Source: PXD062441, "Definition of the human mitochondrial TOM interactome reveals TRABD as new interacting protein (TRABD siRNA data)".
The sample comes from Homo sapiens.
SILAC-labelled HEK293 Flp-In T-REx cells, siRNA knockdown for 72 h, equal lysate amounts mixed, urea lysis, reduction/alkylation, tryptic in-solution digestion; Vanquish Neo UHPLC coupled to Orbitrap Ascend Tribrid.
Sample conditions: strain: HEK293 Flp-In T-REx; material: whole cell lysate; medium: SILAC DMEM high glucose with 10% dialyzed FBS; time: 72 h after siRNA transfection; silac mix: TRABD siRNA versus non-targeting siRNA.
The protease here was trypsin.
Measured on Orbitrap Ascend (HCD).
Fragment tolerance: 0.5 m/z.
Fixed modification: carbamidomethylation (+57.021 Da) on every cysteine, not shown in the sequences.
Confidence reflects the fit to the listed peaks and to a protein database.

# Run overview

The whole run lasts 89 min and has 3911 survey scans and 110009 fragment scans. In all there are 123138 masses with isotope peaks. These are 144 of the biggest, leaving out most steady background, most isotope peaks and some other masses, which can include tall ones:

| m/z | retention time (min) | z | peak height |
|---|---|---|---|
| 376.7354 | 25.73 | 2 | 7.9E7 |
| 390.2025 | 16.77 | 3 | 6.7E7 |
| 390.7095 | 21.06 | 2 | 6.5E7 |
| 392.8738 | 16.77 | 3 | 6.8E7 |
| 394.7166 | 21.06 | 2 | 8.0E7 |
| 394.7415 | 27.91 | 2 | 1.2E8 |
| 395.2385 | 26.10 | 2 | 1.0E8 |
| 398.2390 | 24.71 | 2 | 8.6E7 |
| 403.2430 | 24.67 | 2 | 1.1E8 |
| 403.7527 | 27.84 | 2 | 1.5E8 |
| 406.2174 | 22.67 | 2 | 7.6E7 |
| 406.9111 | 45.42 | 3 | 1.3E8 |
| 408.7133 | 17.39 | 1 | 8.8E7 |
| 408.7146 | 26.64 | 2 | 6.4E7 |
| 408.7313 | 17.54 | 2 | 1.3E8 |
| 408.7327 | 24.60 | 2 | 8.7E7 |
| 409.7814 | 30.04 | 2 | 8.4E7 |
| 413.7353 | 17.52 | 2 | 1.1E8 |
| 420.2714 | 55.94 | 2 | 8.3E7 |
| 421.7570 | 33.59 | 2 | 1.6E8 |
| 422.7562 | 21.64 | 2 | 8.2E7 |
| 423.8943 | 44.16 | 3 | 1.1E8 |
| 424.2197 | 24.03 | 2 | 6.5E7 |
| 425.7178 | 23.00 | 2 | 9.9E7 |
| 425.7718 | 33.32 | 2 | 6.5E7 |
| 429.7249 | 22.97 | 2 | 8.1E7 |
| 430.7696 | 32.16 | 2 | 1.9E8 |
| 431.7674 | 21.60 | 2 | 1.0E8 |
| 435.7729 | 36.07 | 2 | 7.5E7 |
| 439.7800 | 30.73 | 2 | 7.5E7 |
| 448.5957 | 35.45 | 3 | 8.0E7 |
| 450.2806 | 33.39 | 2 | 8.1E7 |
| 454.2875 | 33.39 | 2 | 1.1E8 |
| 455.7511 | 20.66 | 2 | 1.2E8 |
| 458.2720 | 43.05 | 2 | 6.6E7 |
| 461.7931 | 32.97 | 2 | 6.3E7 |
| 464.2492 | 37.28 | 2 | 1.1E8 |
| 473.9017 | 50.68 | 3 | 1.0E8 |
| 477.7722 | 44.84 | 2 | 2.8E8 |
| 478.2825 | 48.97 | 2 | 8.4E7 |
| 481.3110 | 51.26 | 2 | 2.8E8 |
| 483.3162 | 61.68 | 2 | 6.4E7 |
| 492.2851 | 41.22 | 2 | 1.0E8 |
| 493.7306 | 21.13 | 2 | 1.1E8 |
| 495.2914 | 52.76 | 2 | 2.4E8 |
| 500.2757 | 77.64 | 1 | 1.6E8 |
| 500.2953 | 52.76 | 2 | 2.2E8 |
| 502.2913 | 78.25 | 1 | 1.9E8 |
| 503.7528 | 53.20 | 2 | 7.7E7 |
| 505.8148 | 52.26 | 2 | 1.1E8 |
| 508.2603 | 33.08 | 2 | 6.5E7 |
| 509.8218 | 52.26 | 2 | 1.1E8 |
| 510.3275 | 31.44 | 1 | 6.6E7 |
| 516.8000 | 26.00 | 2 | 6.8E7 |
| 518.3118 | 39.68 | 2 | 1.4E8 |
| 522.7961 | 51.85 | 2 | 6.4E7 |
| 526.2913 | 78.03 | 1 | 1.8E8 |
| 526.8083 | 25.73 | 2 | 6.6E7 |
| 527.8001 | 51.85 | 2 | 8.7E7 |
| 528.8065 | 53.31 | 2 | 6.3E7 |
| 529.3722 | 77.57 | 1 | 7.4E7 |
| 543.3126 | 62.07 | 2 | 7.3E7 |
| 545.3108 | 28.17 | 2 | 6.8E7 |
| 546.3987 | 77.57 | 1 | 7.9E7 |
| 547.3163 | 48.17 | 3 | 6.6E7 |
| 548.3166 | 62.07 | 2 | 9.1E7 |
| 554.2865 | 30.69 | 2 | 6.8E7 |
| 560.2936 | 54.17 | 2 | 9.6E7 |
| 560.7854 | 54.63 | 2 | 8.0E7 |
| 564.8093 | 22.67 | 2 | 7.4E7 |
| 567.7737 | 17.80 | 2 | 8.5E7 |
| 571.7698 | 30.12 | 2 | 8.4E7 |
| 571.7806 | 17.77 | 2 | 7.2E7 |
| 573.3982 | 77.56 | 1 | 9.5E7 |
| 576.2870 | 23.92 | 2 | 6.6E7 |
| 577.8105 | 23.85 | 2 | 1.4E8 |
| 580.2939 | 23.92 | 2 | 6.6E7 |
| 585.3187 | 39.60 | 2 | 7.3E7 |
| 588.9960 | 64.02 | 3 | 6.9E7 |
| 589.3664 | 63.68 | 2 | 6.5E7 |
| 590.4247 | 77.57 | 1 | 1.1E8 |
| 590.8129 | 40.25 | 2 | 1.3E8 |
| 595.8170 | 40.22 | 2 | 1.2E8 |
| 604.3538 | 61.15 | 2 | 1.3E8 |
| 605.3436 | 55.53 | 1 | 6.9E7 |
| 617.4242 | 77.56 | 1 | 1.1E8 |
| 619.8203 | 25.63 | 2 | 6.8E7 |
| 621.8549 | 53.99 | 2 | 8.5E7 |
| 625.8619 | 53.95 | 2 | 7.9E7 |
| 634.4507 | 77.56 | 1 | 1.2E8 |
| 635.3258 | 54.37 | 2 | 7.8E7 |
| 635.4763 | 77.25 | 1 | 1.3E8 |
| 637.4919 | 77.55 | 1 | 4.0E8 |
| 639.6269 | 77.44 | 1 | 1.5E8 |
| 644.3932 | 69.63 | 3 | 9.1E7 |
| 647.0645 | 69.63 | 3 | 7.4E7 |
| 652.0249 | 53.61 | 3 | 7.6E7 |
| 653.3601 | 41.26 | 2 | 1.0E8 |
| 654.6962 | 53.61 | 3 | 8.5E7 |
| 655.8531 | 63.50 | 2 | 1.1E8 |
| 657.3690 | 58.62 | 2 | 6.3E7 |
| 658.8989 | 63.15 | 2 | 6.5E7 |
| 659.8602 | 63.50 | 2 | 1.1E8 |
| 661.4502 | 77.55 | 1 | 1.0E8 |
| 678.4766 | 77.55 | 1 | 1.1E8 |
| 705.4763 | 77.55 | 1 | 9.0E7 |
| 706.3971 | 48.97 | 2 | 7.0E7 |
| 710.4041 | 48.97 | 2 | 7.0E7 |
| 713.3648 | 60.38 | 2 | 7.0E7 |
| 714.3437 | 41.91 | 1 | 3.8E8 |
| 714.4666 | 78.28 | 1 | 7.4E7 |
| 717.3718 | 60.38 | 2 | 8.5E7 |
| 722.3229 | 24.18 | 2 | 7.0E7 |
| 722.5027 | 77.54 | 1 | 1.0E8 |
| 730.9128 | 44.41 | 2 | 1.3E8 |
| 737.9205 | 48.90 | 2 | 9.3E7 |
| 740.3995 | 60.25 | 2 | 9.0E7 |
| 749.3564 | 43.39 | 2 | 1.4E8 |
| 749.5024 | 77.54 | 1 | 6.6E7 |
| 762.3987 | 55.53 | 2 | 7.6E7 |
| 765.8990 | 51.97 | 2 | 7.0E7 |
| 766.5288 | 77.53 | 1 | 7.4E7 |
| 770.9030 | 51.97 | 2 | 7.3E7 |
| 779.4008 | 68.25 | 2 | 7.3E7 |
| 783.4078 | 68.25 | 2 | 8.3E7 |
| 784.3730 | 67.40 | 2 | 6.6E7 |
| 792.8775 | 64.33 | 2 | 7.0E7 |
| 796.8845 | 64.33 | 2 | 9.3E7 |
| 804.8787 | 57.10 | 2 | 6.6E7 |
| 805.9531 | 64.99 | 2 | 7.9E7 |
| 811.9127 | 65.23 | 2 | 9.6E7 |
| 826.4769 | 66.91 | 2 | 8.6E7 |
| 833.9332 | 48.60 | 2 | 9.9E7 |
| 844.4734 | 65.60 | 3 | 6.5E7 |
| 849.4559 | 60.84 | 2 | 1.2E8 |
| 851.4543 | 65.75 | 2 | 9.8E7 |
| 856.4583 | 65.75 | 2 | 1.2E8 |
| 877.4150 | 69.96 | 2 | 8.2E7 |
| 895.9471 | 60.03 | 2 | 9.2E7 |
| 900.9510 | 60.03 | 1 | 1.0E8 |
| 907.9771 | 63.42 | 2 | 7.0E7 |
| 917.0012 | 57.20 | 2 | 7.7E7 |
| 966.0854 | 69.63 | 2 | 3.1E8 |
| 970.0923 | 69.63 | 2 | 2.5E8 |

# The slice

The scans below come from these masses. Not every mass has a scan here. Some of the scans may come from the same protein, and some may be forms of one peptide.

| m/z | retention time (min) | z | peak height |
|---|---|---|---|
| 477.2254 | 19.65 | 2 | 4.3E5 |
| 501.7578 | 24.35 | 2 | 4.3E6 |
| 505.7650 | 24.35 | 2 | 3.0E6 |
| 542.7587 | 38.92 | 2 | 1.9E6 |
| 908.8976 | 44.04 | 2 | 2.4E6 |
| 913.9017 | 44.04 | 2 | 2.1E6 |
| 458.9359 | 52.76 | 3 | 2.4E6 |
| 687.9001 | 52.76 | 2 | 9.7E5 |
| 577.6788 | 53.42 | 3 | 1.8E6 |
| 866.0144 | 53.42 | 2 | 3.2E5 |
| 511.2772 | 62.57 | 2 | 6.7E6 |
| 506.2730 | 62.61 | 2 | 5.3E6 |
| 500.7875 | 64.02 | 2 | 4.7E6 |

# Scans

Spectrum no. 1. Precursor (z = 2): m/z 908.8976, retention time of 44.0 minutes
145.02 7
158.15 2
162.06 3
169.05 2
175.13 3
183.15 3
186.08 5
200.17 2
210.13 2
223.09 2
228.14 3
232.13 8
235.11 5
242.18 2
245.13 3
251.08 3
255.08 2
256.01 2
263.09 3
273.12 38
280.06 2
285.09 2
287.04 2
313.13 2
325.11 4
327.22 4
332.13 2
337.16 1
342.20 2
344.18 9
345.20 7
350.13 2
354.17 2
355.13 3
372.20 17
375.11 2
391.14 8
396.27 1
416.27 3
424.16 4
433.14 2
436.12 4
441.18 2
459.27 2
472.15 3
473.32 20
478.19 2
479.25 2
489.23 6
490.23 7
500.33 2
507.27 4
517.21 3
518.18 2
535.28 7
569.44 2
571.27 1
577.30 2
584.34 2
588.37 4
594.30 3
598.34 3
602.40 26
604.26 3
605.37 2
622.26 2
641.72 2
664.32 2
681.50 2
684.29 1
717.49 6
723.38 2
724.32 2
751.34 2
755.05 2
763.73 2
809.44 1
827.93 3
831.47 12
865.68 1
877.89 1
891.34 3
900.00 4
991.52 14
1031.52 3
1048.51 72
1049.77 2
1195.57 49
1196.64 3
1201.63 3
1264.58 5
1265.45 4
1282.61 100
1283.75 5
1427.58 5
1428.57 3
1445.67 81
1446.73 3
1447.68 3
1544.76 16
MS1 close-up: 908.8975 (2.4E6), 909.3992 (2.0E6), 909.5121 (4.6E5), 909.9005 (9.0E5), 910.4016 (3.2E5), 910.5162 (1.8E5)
Proposed sequence: SGQVYSFGCNDEGALGR, probability 99%
Source protein: Regulator of chromosome condensation (RCC1, P18754)
Assigned peaks: y1 = 175.13 | y2 = 232.13 | y4 = 416.27 | y5 = 473.32 | y6 = 602.40 | y7 = 717.49 | y8 = 831.47 | y9 = 991.52 | y10 = 1048.51 | y11 = 1195.57 | y11^2+ = 598.34 | y12 = 1282.61 | y13 = 1445.67 | y13^2+ = 723.38 | y14 = 1544.76 | b2 = 145.02 | b3 = 273.12 | b4 = 372.20 | b5 = 535.28 | y3-H2O = 327.22 | y10-NH3 = 1031.52 | y12-H2O = 1264.58 | y13-H2O = 1427.58 | b4-H2O = 354.17 | b4-NH3 = 355.13 | b5-H2O = 517.21 | b6-H2O = 604.26 | a3 = 245.13 | a4 = 344.18 | a5 = 507.27 | a6 = 594.30 | precursor-H2O^2+ = 900.00 | y11 13C = 1196.64 | y12-H2O 13C = 1265.45 | y12 13C = 1283.75 | y13 13C = 1446.73

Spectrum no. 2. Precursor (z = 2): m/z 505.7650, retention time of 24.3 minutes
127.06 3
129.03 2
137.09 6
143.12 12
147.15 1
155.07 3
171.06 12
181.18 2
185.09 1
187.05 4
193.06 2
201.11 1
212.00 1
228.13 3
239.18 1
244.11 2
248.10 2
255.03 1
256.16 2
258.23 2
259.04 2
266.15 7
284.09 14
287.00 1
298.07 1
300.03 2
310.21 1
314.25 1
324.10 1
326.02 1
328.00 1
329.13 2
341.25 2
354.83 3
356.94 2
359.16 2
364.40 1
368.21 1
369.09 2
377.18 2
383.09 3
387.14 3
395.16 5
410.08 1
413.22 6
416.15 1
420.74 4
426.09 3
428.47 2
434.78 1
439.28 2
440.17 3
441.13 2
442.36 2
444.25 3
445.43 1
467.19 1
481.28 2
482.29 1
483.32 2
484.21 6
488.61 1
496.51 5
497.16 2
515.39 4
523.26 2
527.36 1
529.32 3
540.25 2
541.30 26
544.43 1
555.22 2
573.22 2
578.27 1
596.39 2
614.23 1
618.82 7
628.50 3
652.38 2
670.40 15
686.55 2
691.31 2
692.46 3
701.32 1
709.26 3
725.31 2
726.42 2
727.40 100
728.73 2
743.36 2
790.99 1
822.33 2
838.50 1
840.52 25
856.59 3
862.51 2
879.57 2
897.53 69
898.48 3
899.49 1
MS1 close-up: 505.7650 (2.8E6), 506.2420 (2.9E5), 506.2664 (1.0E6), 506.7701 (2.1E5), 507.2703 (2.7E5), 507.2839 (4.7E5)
Proposed sequence: LGLGEGAEEK(+8.01), probability 99%
Source protein: Regulator of chromosome condensation (RCC1, P18754)
Assigned peaks: y1 = 155.07 | y3 = 413.22 | y4 = 484.21 | y5 = 541.30 | y6 = 670.40 | y7 = 727.40 | y8 = 840.52 | y9 = 897.53 | b2 = 171.06 | b9 = 856.59 | y1-H2O = 137.09 | y3-H2O = 395.16 | y6-H2O = 652.38 | a2 = 143.12 | a3 = 256.16 | y2 or b3 = 284.09 | y9 13C = 898.48

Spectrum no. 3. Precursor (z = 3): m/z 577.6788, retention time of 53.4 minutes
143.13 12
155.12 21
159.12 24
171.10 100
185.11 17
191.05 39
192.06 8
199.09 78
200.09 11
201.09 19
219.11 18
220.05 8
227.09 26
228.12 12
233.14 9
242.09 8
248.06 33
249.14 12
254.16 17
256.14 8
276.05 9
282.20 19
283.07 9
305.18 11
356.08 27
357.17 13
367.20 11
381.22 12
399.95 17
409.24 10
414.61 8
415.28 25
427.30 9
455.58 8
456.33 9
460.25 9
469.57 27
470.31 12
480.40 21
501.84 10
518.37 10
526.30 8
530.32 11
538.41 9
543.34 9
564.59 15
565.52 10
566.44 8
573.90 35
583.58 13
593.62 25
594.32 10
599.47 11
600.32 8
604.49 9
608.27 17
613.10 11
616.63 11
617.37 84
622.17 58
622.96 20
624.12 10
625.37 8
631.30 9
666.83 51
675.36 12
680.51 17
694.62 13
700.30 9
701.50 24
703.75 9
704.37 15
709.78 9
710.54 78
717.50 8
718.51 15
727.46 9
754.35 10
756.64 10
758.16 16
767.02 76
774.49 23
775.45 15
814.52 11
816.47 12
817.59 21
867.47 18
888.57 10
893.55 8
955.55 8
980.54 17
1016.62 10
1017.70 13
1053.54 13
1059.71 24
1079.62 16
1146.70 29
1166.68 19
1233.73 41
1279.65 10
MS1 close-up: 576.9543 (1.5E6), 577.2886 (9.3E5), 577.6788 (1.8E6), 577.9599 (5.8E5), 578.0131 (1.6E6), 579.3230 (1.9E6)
Proposed sequence: VVLSVSSGGQHTVLLVK(+8.01), probability 99%
Source protein: Regulator of chromosome condensation (RCC1, P18754)
Assigned peaks: y1 = 155.12 | y2 = 254.16 | y3 = 367.20 | y4 = 480.40 | y6 = 680.51 | y7 = 817.59 | y9^2+ = 501.84 | y10 = 1059.71 | y10^2+ = 530.32 | y11 = 1146.70 | y11^2+ = 573.90 | y12 = 1233.73 | y12^2+ = 617.37 | y13^2+ = 666.83 | y14^2+ = 710.54 | y15^2+ = 767.02 | y16^2+ = 816.47 | b2 = 199.09 | b11^2+ = 526.30 | a2 = 171.10 | a5 = 470.31

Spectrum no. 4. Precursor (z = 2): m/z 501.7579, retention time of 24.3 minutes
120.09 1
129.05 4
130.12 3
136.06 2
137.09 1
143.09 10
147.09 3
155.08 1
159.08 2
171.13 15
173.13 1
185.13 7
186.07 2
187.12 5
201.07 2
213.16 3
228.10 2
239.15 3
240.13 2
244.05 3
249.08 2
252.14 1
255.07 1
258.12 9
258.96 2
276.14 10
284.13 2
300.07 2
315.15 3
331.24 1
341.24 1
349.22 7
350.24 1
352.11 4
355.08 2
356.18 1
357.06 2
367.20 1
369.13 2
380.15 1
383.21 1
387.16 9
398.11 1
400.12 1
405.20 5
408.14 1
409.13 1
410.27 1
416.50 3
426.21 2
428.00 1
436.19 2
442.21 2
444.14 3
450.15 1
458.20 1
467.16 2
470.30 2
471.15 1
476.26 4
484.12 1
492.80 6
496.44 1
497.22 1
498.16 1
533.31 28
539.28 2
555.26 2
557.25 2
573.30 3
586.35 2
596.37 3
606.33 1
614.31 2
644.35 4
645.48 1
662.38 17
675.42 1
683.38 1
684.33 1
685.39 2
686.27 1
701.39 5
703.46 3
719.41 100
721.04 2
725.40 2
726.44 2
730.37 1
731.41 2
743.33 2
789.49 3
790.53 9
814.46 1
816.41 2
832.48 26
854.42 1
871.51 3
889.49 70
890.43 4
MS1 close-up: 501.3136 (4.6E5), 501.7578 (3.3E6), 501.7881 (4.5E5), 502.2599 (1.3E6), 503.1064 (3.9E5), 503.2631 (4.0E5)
Against scan 2, the neutral mass is about 8.01 Da lighter. Recurring here: scan 2's b2. Moved by the same mass: that scan's y1 to 147.09, y3 to 405.20, y4 to 476.26, y5 to 533.31, y6 to 662.38.
Proposed sequence: LGLGEGAEEK, probability 99%
Source protein: Regulator of chromosome condensation (RCC1, P18754)
Assigned peaks: y1 = 147.09 | y2 = 276.14 | y3 = 405.20 | y4 = 476.26 | y5 = 533.31 | y6 = 662.38 | y7 = 719.41 | y8 = 832.48 | y9 = 889.49 | b2 = 171.13 | b3 = 284.13 | b5 = 470.30 | y1-H2O = 129.05 | y3-H2O = 387.16 | y6-H2O = 644.35 | y7-H2O = 701.39 | y9-H2O = 871.51 | a2 = 143.09 | y2-H2O or y5-H2O^2+ = 258.12 | precursor-H2O^2+ = 492.80 | y6-H2O 13C = 645.48 | y9 13C = 890.43

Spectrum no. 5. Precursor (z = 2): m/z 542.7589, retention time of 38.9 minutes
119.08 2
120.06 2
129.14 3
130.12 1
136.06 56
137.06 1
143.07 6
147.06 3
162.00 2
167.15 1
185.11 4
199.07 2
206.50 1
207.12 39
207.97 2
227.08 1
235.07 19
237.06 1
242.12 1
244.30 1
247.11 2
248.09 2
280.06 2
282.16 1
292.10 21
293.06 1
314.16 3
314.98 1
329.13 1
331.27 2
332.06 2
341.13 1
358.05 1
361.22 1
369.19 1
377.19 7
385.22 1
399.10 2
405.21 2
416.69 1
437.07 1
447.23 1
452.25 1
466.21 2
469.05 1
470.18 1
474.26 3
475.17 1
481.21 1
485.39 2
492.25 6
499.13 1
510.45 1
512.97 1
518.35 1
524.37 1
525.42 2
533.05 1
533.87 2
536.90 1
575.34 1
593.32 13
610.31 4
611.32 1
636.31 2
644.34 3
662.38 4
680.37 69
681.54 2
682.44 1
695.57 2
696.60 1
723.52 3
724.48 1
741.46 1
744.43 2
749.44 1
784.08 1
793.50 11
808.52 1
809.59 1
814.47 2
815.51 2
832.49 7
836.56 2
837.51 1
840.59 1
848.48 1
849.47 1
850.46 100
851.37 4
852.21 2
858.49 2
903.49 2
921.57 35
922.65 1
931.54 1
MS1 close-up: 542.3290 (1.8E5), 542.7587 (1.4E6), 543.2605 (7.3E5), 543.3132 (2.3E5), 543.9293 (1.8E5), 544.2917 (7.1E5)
Proposed sequence: YAGLSTCFR(+10.01), probability 99%
Source protein: Serine--tRNA ligase, cytoplasmic (SARS1, P49591)
Assigned peaks: y1 = 185.11 | y5 = 680.37 | y6 = 793.50 | y7 = 850.46 | y8 = 921.57 | b2 = 235.07 | b3 = 292.10 | y2-H2O = 314.16 | y5-H2O = 662.38 | y7-H2O = 832.49 | y8-H2O = 903.49 | a2 = 207.12 | y4 or b6 = 593.32 | imm F = 120.06 | y5 13C = 681.54 | y7 13C = 851.37 | y8 13C = 922.65

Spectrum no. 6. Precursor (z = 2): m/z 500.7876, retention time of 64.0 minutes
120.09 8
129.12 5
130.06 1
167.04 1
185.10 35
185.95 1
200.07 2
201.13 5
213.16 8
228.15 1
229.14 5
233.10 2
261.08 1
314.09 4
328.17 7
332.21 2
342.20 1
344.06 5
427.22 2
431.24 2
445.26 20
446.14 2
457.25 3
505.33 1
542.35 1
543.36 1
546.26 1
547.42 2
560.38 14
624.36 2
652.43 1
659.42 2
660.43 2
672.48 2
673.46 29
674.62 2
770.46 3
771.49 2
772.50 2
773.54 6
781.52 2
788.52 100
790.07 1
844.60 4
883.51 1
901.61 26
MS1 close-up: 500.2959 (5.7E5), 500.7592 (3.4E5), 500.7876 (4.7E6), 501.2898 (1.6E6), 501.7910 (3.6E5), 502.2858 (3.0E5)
Proposed sequence: VLDLDLFR(+10.01), probability 99%
Source protein: Serine--tRNA ligase, cytoplasmic (SARS1, P49591)
Assigned peaks: y1 = 185.10 | y2 = 332.21 | y3 = 445.26 | y4 = 560.38 | y5 = 673.46 | y6 = 788.52 | y7 = 901.61 | b2 = 213.16 | b3 = 328.17 | y6-H2O = 770.46 | imm F = 120.09 | y3 13C = 446.14 | y5 13C = 674.62

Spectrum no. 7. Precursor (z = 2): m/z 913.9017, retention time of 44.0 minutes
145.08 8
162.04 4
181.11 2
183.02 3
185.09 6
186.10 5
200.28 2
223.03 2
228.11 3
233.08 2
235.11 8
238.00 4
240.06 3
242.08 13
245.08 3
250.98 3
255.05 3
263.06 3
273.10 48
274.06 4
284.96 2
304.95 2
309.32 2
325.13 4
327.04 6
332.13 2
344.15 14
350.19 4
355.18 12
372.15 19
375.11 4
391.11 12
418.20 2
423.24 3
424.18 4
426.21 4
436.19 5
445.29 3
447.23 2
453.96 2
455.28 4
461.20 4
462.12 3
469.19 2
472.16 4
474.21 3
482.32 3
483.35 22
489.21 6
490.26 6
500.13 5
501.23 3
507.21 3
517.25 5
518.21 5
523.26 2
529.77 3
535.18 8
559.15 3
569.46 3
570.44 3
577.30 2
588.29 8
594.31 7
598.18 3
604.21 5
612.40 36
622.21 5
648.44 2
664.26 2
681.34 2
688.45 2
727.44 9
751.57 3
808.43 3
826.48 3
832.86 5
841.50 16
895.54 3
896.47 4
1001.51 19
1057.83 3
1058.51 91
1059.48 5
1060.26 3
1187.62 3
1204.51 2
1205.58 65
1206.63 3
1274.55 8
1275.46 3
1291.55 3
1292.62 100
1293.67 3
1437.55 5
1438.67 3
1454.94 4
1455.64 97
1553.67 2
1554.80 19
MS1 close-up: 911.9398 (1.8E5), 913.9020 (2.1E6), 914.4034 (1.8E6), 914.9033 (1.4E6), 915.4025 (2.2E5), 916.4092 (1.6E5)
Compared with scan 1, the neutral mass is about 10.01 Da heavier. Shared peaks include that scan's b2, b3 and b4. Moved by the same mass: that scan's y1 to 185.09, y2 to 242.08, y5 to 483.35, y6 to 612.40, y7 to 727.44.
Proposed sequence: SGQVYSFGCNDEGALGR(+10.01), probability 99%
Source protein: Regulator of chromosome condensation (RCC1, P18754)
Assigned peaks: y1 = 185.09 | y2 = 242.08 | y5 = 483.35 | y6 = 612.40 | y7 = 727.44 | y8 = 841.50 | y9 = 1001.51 | y10 = 1058.51 | y10^2+ = 529.77 | y11 = 1205.58 | y12 = 1292.62 | y13 = 1455.64 | y14 = 1554.80 | b2 = 145.08 | b3 = 273.10 | b4 = 372.15 | b8 = 826.48 | y12-H2O = 1274.55 | b5-H2O = 517.25 | b5-NH3 = 518.21 | b8-H2O = 808.43 | a3 = 245.08 | a4 = 344.15 | a5 = 507.21 | b4-NH3 or y3 = 355.18 | y10 13C = 1059.48 | y11 13C = 1206.63 | y12-H2O 13C = 1275.46 | y12 13C = 1293.67

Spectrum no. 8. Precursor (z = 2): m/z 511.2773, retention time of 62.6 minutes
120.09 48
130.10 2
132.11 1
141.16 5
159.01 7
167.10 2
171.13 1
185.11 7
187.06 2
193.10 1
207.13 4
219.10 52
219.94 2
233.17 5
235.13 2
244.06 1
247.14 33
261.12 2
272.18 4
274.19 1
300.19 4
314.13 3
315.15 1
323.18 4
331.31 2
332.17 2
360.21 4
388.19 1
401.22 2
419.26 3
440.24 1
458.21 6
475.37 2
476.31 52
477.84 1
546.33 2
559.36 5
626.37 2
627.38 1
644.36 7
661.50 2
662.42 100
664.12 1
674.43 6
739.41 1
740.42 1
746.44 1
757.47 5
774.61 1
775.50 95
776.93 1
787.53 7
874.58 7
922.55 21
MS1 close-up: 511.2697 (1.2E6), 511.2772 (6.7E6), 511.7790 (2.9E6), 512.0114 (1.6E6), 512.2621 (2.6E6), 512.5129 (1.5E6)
Proposed sequence: VFLWGSFR(+10.01), probability 99%
Source protein: Regulator of chromosome condensation (RCC1, P18754)
Assigned peaks: y1 = 185.11 | y3 = 419.26 | y4 = 476.31 | y5 = 662.42 | y6 = 775.50 | y7 = 922.55 | b2 = 247.14 | b3 = 360.21 | y2-H2O = 314.13 | y3-H2O = 401.22 | y4-H2O = 458.21 | y5-H2O = 644.36 | y6-H2O = 757.47 | a2 = 219.10 | imm F = 120.09 | imm W = 159.01

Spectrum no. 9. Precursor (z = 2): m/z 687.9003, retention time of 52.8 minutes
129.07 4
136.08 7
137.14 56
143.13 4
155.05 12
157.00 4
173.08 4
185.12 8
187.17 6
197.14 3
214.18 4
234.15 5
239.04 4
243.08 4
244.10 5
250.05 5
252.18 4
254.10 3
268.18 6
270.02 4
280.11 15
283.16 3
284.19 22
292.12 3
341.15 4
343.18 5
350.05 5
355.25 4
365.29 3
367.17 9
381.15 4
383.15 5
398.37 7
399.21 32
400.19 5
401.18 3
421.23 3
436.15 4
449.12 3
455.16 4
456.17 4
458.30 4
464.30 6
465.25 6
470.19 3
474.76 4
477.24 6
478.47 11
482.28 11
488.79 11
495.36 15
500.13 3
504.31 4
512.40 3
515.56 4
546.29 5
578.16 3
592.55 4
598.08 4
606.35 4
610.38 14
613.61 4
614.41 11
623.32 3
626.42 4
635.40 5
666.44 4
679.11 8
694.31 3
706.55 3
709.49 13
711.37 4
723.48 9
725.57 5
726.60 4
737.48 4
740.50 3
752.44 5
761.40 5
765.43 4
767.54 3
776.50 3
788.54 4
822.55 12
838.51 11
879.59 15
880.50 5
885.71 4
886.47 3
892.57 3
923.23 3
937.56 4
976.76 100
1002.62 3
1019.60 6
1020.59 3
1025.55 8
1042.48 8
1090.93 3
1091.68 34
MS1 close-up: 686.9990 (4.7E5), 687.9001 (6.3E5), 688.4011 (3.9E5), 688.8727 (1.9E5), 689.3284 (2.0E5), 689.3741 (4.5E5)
Proposed sequence: FK(+8.01)DPGLVDQLVK(+8.01), probability 99%
Source protein: Serine--tRNA ligase, cytoplasmic (SARS1, P49591)
Assigned peaks: y1 = 155.05 | y3 = 367.17 | y4 = 495.36 | y5 = 610.38 | y6 = 709.49 | y7 = 822.55 | y8 = 879.59 | y9 = 976.76 | y9^2+ = 488.79 | y10 = 1091.68 | y11^2+ = 614.41 | b2 = 284.19 | b3 = 399.21 | b6 = 666.44 | b7 = 765.43 | b8 = 880.50 | y1-H2O = 137.14 | b3-H2O = 381.15 | a7 = 737.48 | precursor-H2O^2+ = 679.11 | b3 13C = 400.19

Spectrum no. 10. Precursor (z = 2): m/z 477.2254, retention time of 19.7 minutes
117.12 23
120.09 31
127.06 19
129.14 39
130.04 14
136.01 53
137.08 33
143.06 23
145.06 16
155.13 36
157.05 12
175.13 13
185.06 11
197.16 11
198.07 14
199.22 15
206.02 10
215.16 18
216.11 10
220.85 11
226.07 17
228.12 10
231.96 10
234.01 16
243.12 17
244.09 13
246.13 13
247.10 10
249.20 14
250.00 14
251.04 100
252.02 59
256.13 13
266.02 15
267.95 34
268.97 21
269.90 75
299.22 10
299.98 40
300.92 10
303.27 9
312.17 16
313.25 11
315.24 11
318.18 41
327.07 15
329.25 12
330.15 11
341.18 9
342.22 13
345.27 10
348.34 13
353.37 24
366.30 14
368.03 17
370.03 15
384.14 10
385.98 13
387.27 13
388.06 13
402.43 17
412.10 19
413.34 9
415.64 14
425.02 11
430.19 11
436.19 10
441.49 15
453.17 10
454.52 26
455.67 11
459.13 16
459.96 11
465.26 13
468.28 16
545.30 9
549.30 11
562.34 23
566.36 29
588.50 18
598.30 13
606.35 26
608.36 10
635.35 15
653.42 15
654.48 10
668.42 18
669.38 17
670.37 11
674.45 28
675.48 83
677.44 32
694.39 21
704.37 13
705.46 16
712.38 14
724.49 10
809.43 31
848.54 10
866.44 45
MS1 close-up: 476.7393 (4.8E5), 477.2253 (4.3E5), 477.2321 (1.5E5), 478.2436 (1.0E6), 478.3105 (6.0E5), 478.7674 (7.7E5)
Proposed sequence: SGDQTFYK(+8.01), probability 99%
Source protein: Programmed cell death protein 2-like (PDCD2L, Q9BRP1)
Assigned peaks: y1 = 155.13 | y2 = 318.18 | y3 = 465.26 | y4 = 566.36 | y5 = 694.39 | y6 = 809.43 | y7 = 866.44 | b2 = 145.06 | y4-NH3 = 549.30 | b2-H2O = 127.06 | a2 = 117.12 | precursor-H2O^2+ = 468.28 | imm F = 120.09 | imm Y = 136.01

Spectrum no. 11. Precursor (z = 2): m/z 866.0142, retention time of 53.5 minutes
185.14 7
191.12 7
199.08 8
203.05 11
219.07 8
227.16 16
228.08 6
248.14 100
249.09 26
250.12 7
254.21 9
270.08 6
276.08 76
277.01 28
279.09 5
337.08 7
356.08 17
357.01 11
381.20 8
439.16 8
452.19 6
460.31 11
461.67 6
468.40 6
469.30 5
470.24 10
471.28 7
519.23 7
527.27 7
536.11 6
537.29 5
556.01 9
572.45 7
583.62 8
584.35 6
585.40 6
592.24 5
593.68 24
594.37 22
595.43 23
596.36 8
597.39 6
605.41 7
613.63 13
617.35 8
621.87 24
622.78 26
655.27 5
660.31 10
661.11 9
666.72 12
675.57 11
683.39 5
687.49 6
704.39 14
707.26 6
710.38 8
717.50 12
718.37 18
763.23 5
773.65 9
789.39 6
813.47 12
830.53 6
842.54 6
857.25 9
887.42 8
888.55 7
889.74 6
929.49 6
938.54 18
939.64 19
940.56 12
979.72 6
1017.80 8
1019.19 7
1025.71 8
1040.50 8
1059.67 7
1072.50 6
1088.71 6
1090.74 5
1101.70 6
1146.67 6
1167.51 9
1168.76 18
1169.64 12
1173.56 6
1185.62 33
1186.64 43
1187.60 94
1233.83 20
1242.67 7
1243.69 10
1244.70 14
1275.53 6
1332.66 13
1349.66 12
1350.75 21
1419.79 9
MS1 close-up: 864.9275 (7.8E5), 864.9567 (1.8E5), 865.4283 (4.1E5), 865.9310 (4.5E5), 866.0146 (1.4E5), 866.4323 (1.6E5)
The same neutral mass as scan 3, in a different charge state and at about the same time. Shared peaks include scan 3's b2, y2, y10, y11, y12 and y14^2+.
Proposed sequence: VVLSVSSGGQHTVLLVK(+8.01), probability 65%
Source protein: Regulator of chromosome condensation (RCC1, P18754), if the peptide is right
Assigned peaks: y2 = 254.21 | y10 = 1059.67 | y11 = 1146.67 | y12 = 1233.83 | y13 = 1332.66 | y14 = 1419.79 | y14^2+ = 710.38 | b2 = 199.08 | b4-H2O = 381.20 | a5 = 470.24 | precursor-H2O^2+ = 857.25

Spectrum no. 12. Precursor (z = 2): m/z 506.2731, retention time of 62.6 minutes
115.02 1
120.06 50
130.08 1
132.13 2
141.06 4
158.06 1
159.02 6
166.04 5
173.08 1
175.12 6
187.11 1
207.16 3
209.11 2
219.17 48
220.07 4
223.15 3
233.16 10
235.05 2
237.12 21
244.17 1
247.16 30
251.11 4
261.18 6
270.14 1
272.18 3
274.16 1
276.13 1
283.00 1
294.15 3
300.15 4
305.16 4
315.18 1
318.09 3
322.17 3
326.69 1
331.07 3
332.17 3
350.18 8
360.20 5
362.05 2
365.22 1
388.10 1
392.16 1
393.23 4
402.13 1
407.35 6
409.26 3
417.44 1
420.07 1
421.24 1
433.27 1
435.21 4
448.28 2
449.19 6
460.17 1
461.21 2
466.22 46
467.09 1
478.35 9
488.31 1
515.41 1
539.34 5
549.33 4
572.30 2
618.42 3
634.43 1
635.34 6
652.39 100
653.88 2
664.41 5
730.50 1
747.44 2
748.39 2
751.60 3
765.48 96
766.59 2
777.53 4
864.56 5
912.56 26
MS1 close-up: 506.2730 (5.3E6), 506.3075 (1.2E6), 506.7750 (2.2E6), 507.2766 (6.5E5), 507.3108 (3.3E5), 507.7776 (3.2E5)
Against scan 8, the neutral mass is about 10.01 Da lighter. The peaks in common include scan 8's b2 and b3. Moved by the same mass: scan 8's y1 to 175.12, y3 to 409.26, y4 to 466.22, y5 to 652.39, y6 to 765.48.
Proposed sequence: VFLWGSFR, probability 99%
Source protein: Regulator of chromosome condensation (RCC1, P18754)
Assigned peaks: y1 = 175.12 | y2 = 322.17 | y3 = 409.26 | y4 = 466.22 | y5 = 652.39 | y6 = 765.48 | y7 = 912.56 | b2 = 247.16 | b3 = 360.20 | y2-NH3 = 305.16 | y4-H2O = 448.28 | y4-NH3 = 449.19 | y5-NH3 = 635.34 | y6-NH3 = 748.39 | a2 = 219.17 | a3 = 332.17 | imm F = 120.06 | imm W = 159.02 | y4 13C = 467.09 | y6 13C = 766.59

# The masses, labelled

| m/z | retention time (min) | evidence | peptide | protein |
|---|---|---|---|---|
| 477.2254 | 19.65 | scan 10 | SGDQTFYK(+8.01) | PDCD2L |
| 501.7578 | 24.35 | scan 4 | LGLGEGAEEK | RCC1 |
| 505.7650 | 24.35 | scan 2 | LGLGEGAEEK(+8.01) | RCC1 |
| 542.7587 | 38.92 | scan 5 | YAGLSTCFR(+10.01) | SARS1 |
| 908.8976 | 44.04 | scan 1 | SGQVYSFGCNDEGALGR | RCC1 |
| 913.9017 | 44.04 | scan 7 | SGQVYSFGCNDEGALGR(+10.01) | RCC1 |
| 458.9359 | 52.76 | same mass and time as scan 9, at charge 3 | FK(+8.01)DPGLVDQLVK(+8.01) | SARS1 |
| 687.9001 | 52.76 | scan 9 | FK(+8.01)DPGLVDQLVK(+8.01) | SARS1 |
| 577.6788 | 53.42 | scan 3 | VVLSVSSGGQHTVLLVK(+8.01) | RCC1 |
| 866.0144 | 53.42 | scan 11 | VVLSVSSGGQHTVLLVK(+8.01) (uncertain) | RCC1, if the peptide is right |
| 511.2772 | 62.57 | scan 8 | VFLWGSFR(+10.01) | RCC1 |
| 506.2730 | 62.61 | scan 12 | VFLWGSFR | RCC1 |
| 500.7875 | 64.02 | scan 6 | VLDLDLFR(+10.01) | SARS1 |

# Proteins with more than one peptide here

- Scans 1, 2, 3, 4, 7, 8 and 12: 4 peptides of Regulator of chromosome condensation (RCC1, P18754). These scans cover residues 85-101, 140-147, 326-335 and 400-416 of its 421 residues. Scan 11 may belong here too.
- Scans 5, 6 and 9: 3 peptides of Serine--tRNA ligase, cytoplasmic (SARS1, P49591). These scans cover residues 2-9, 27-38 and 294-302 of its 514 residues.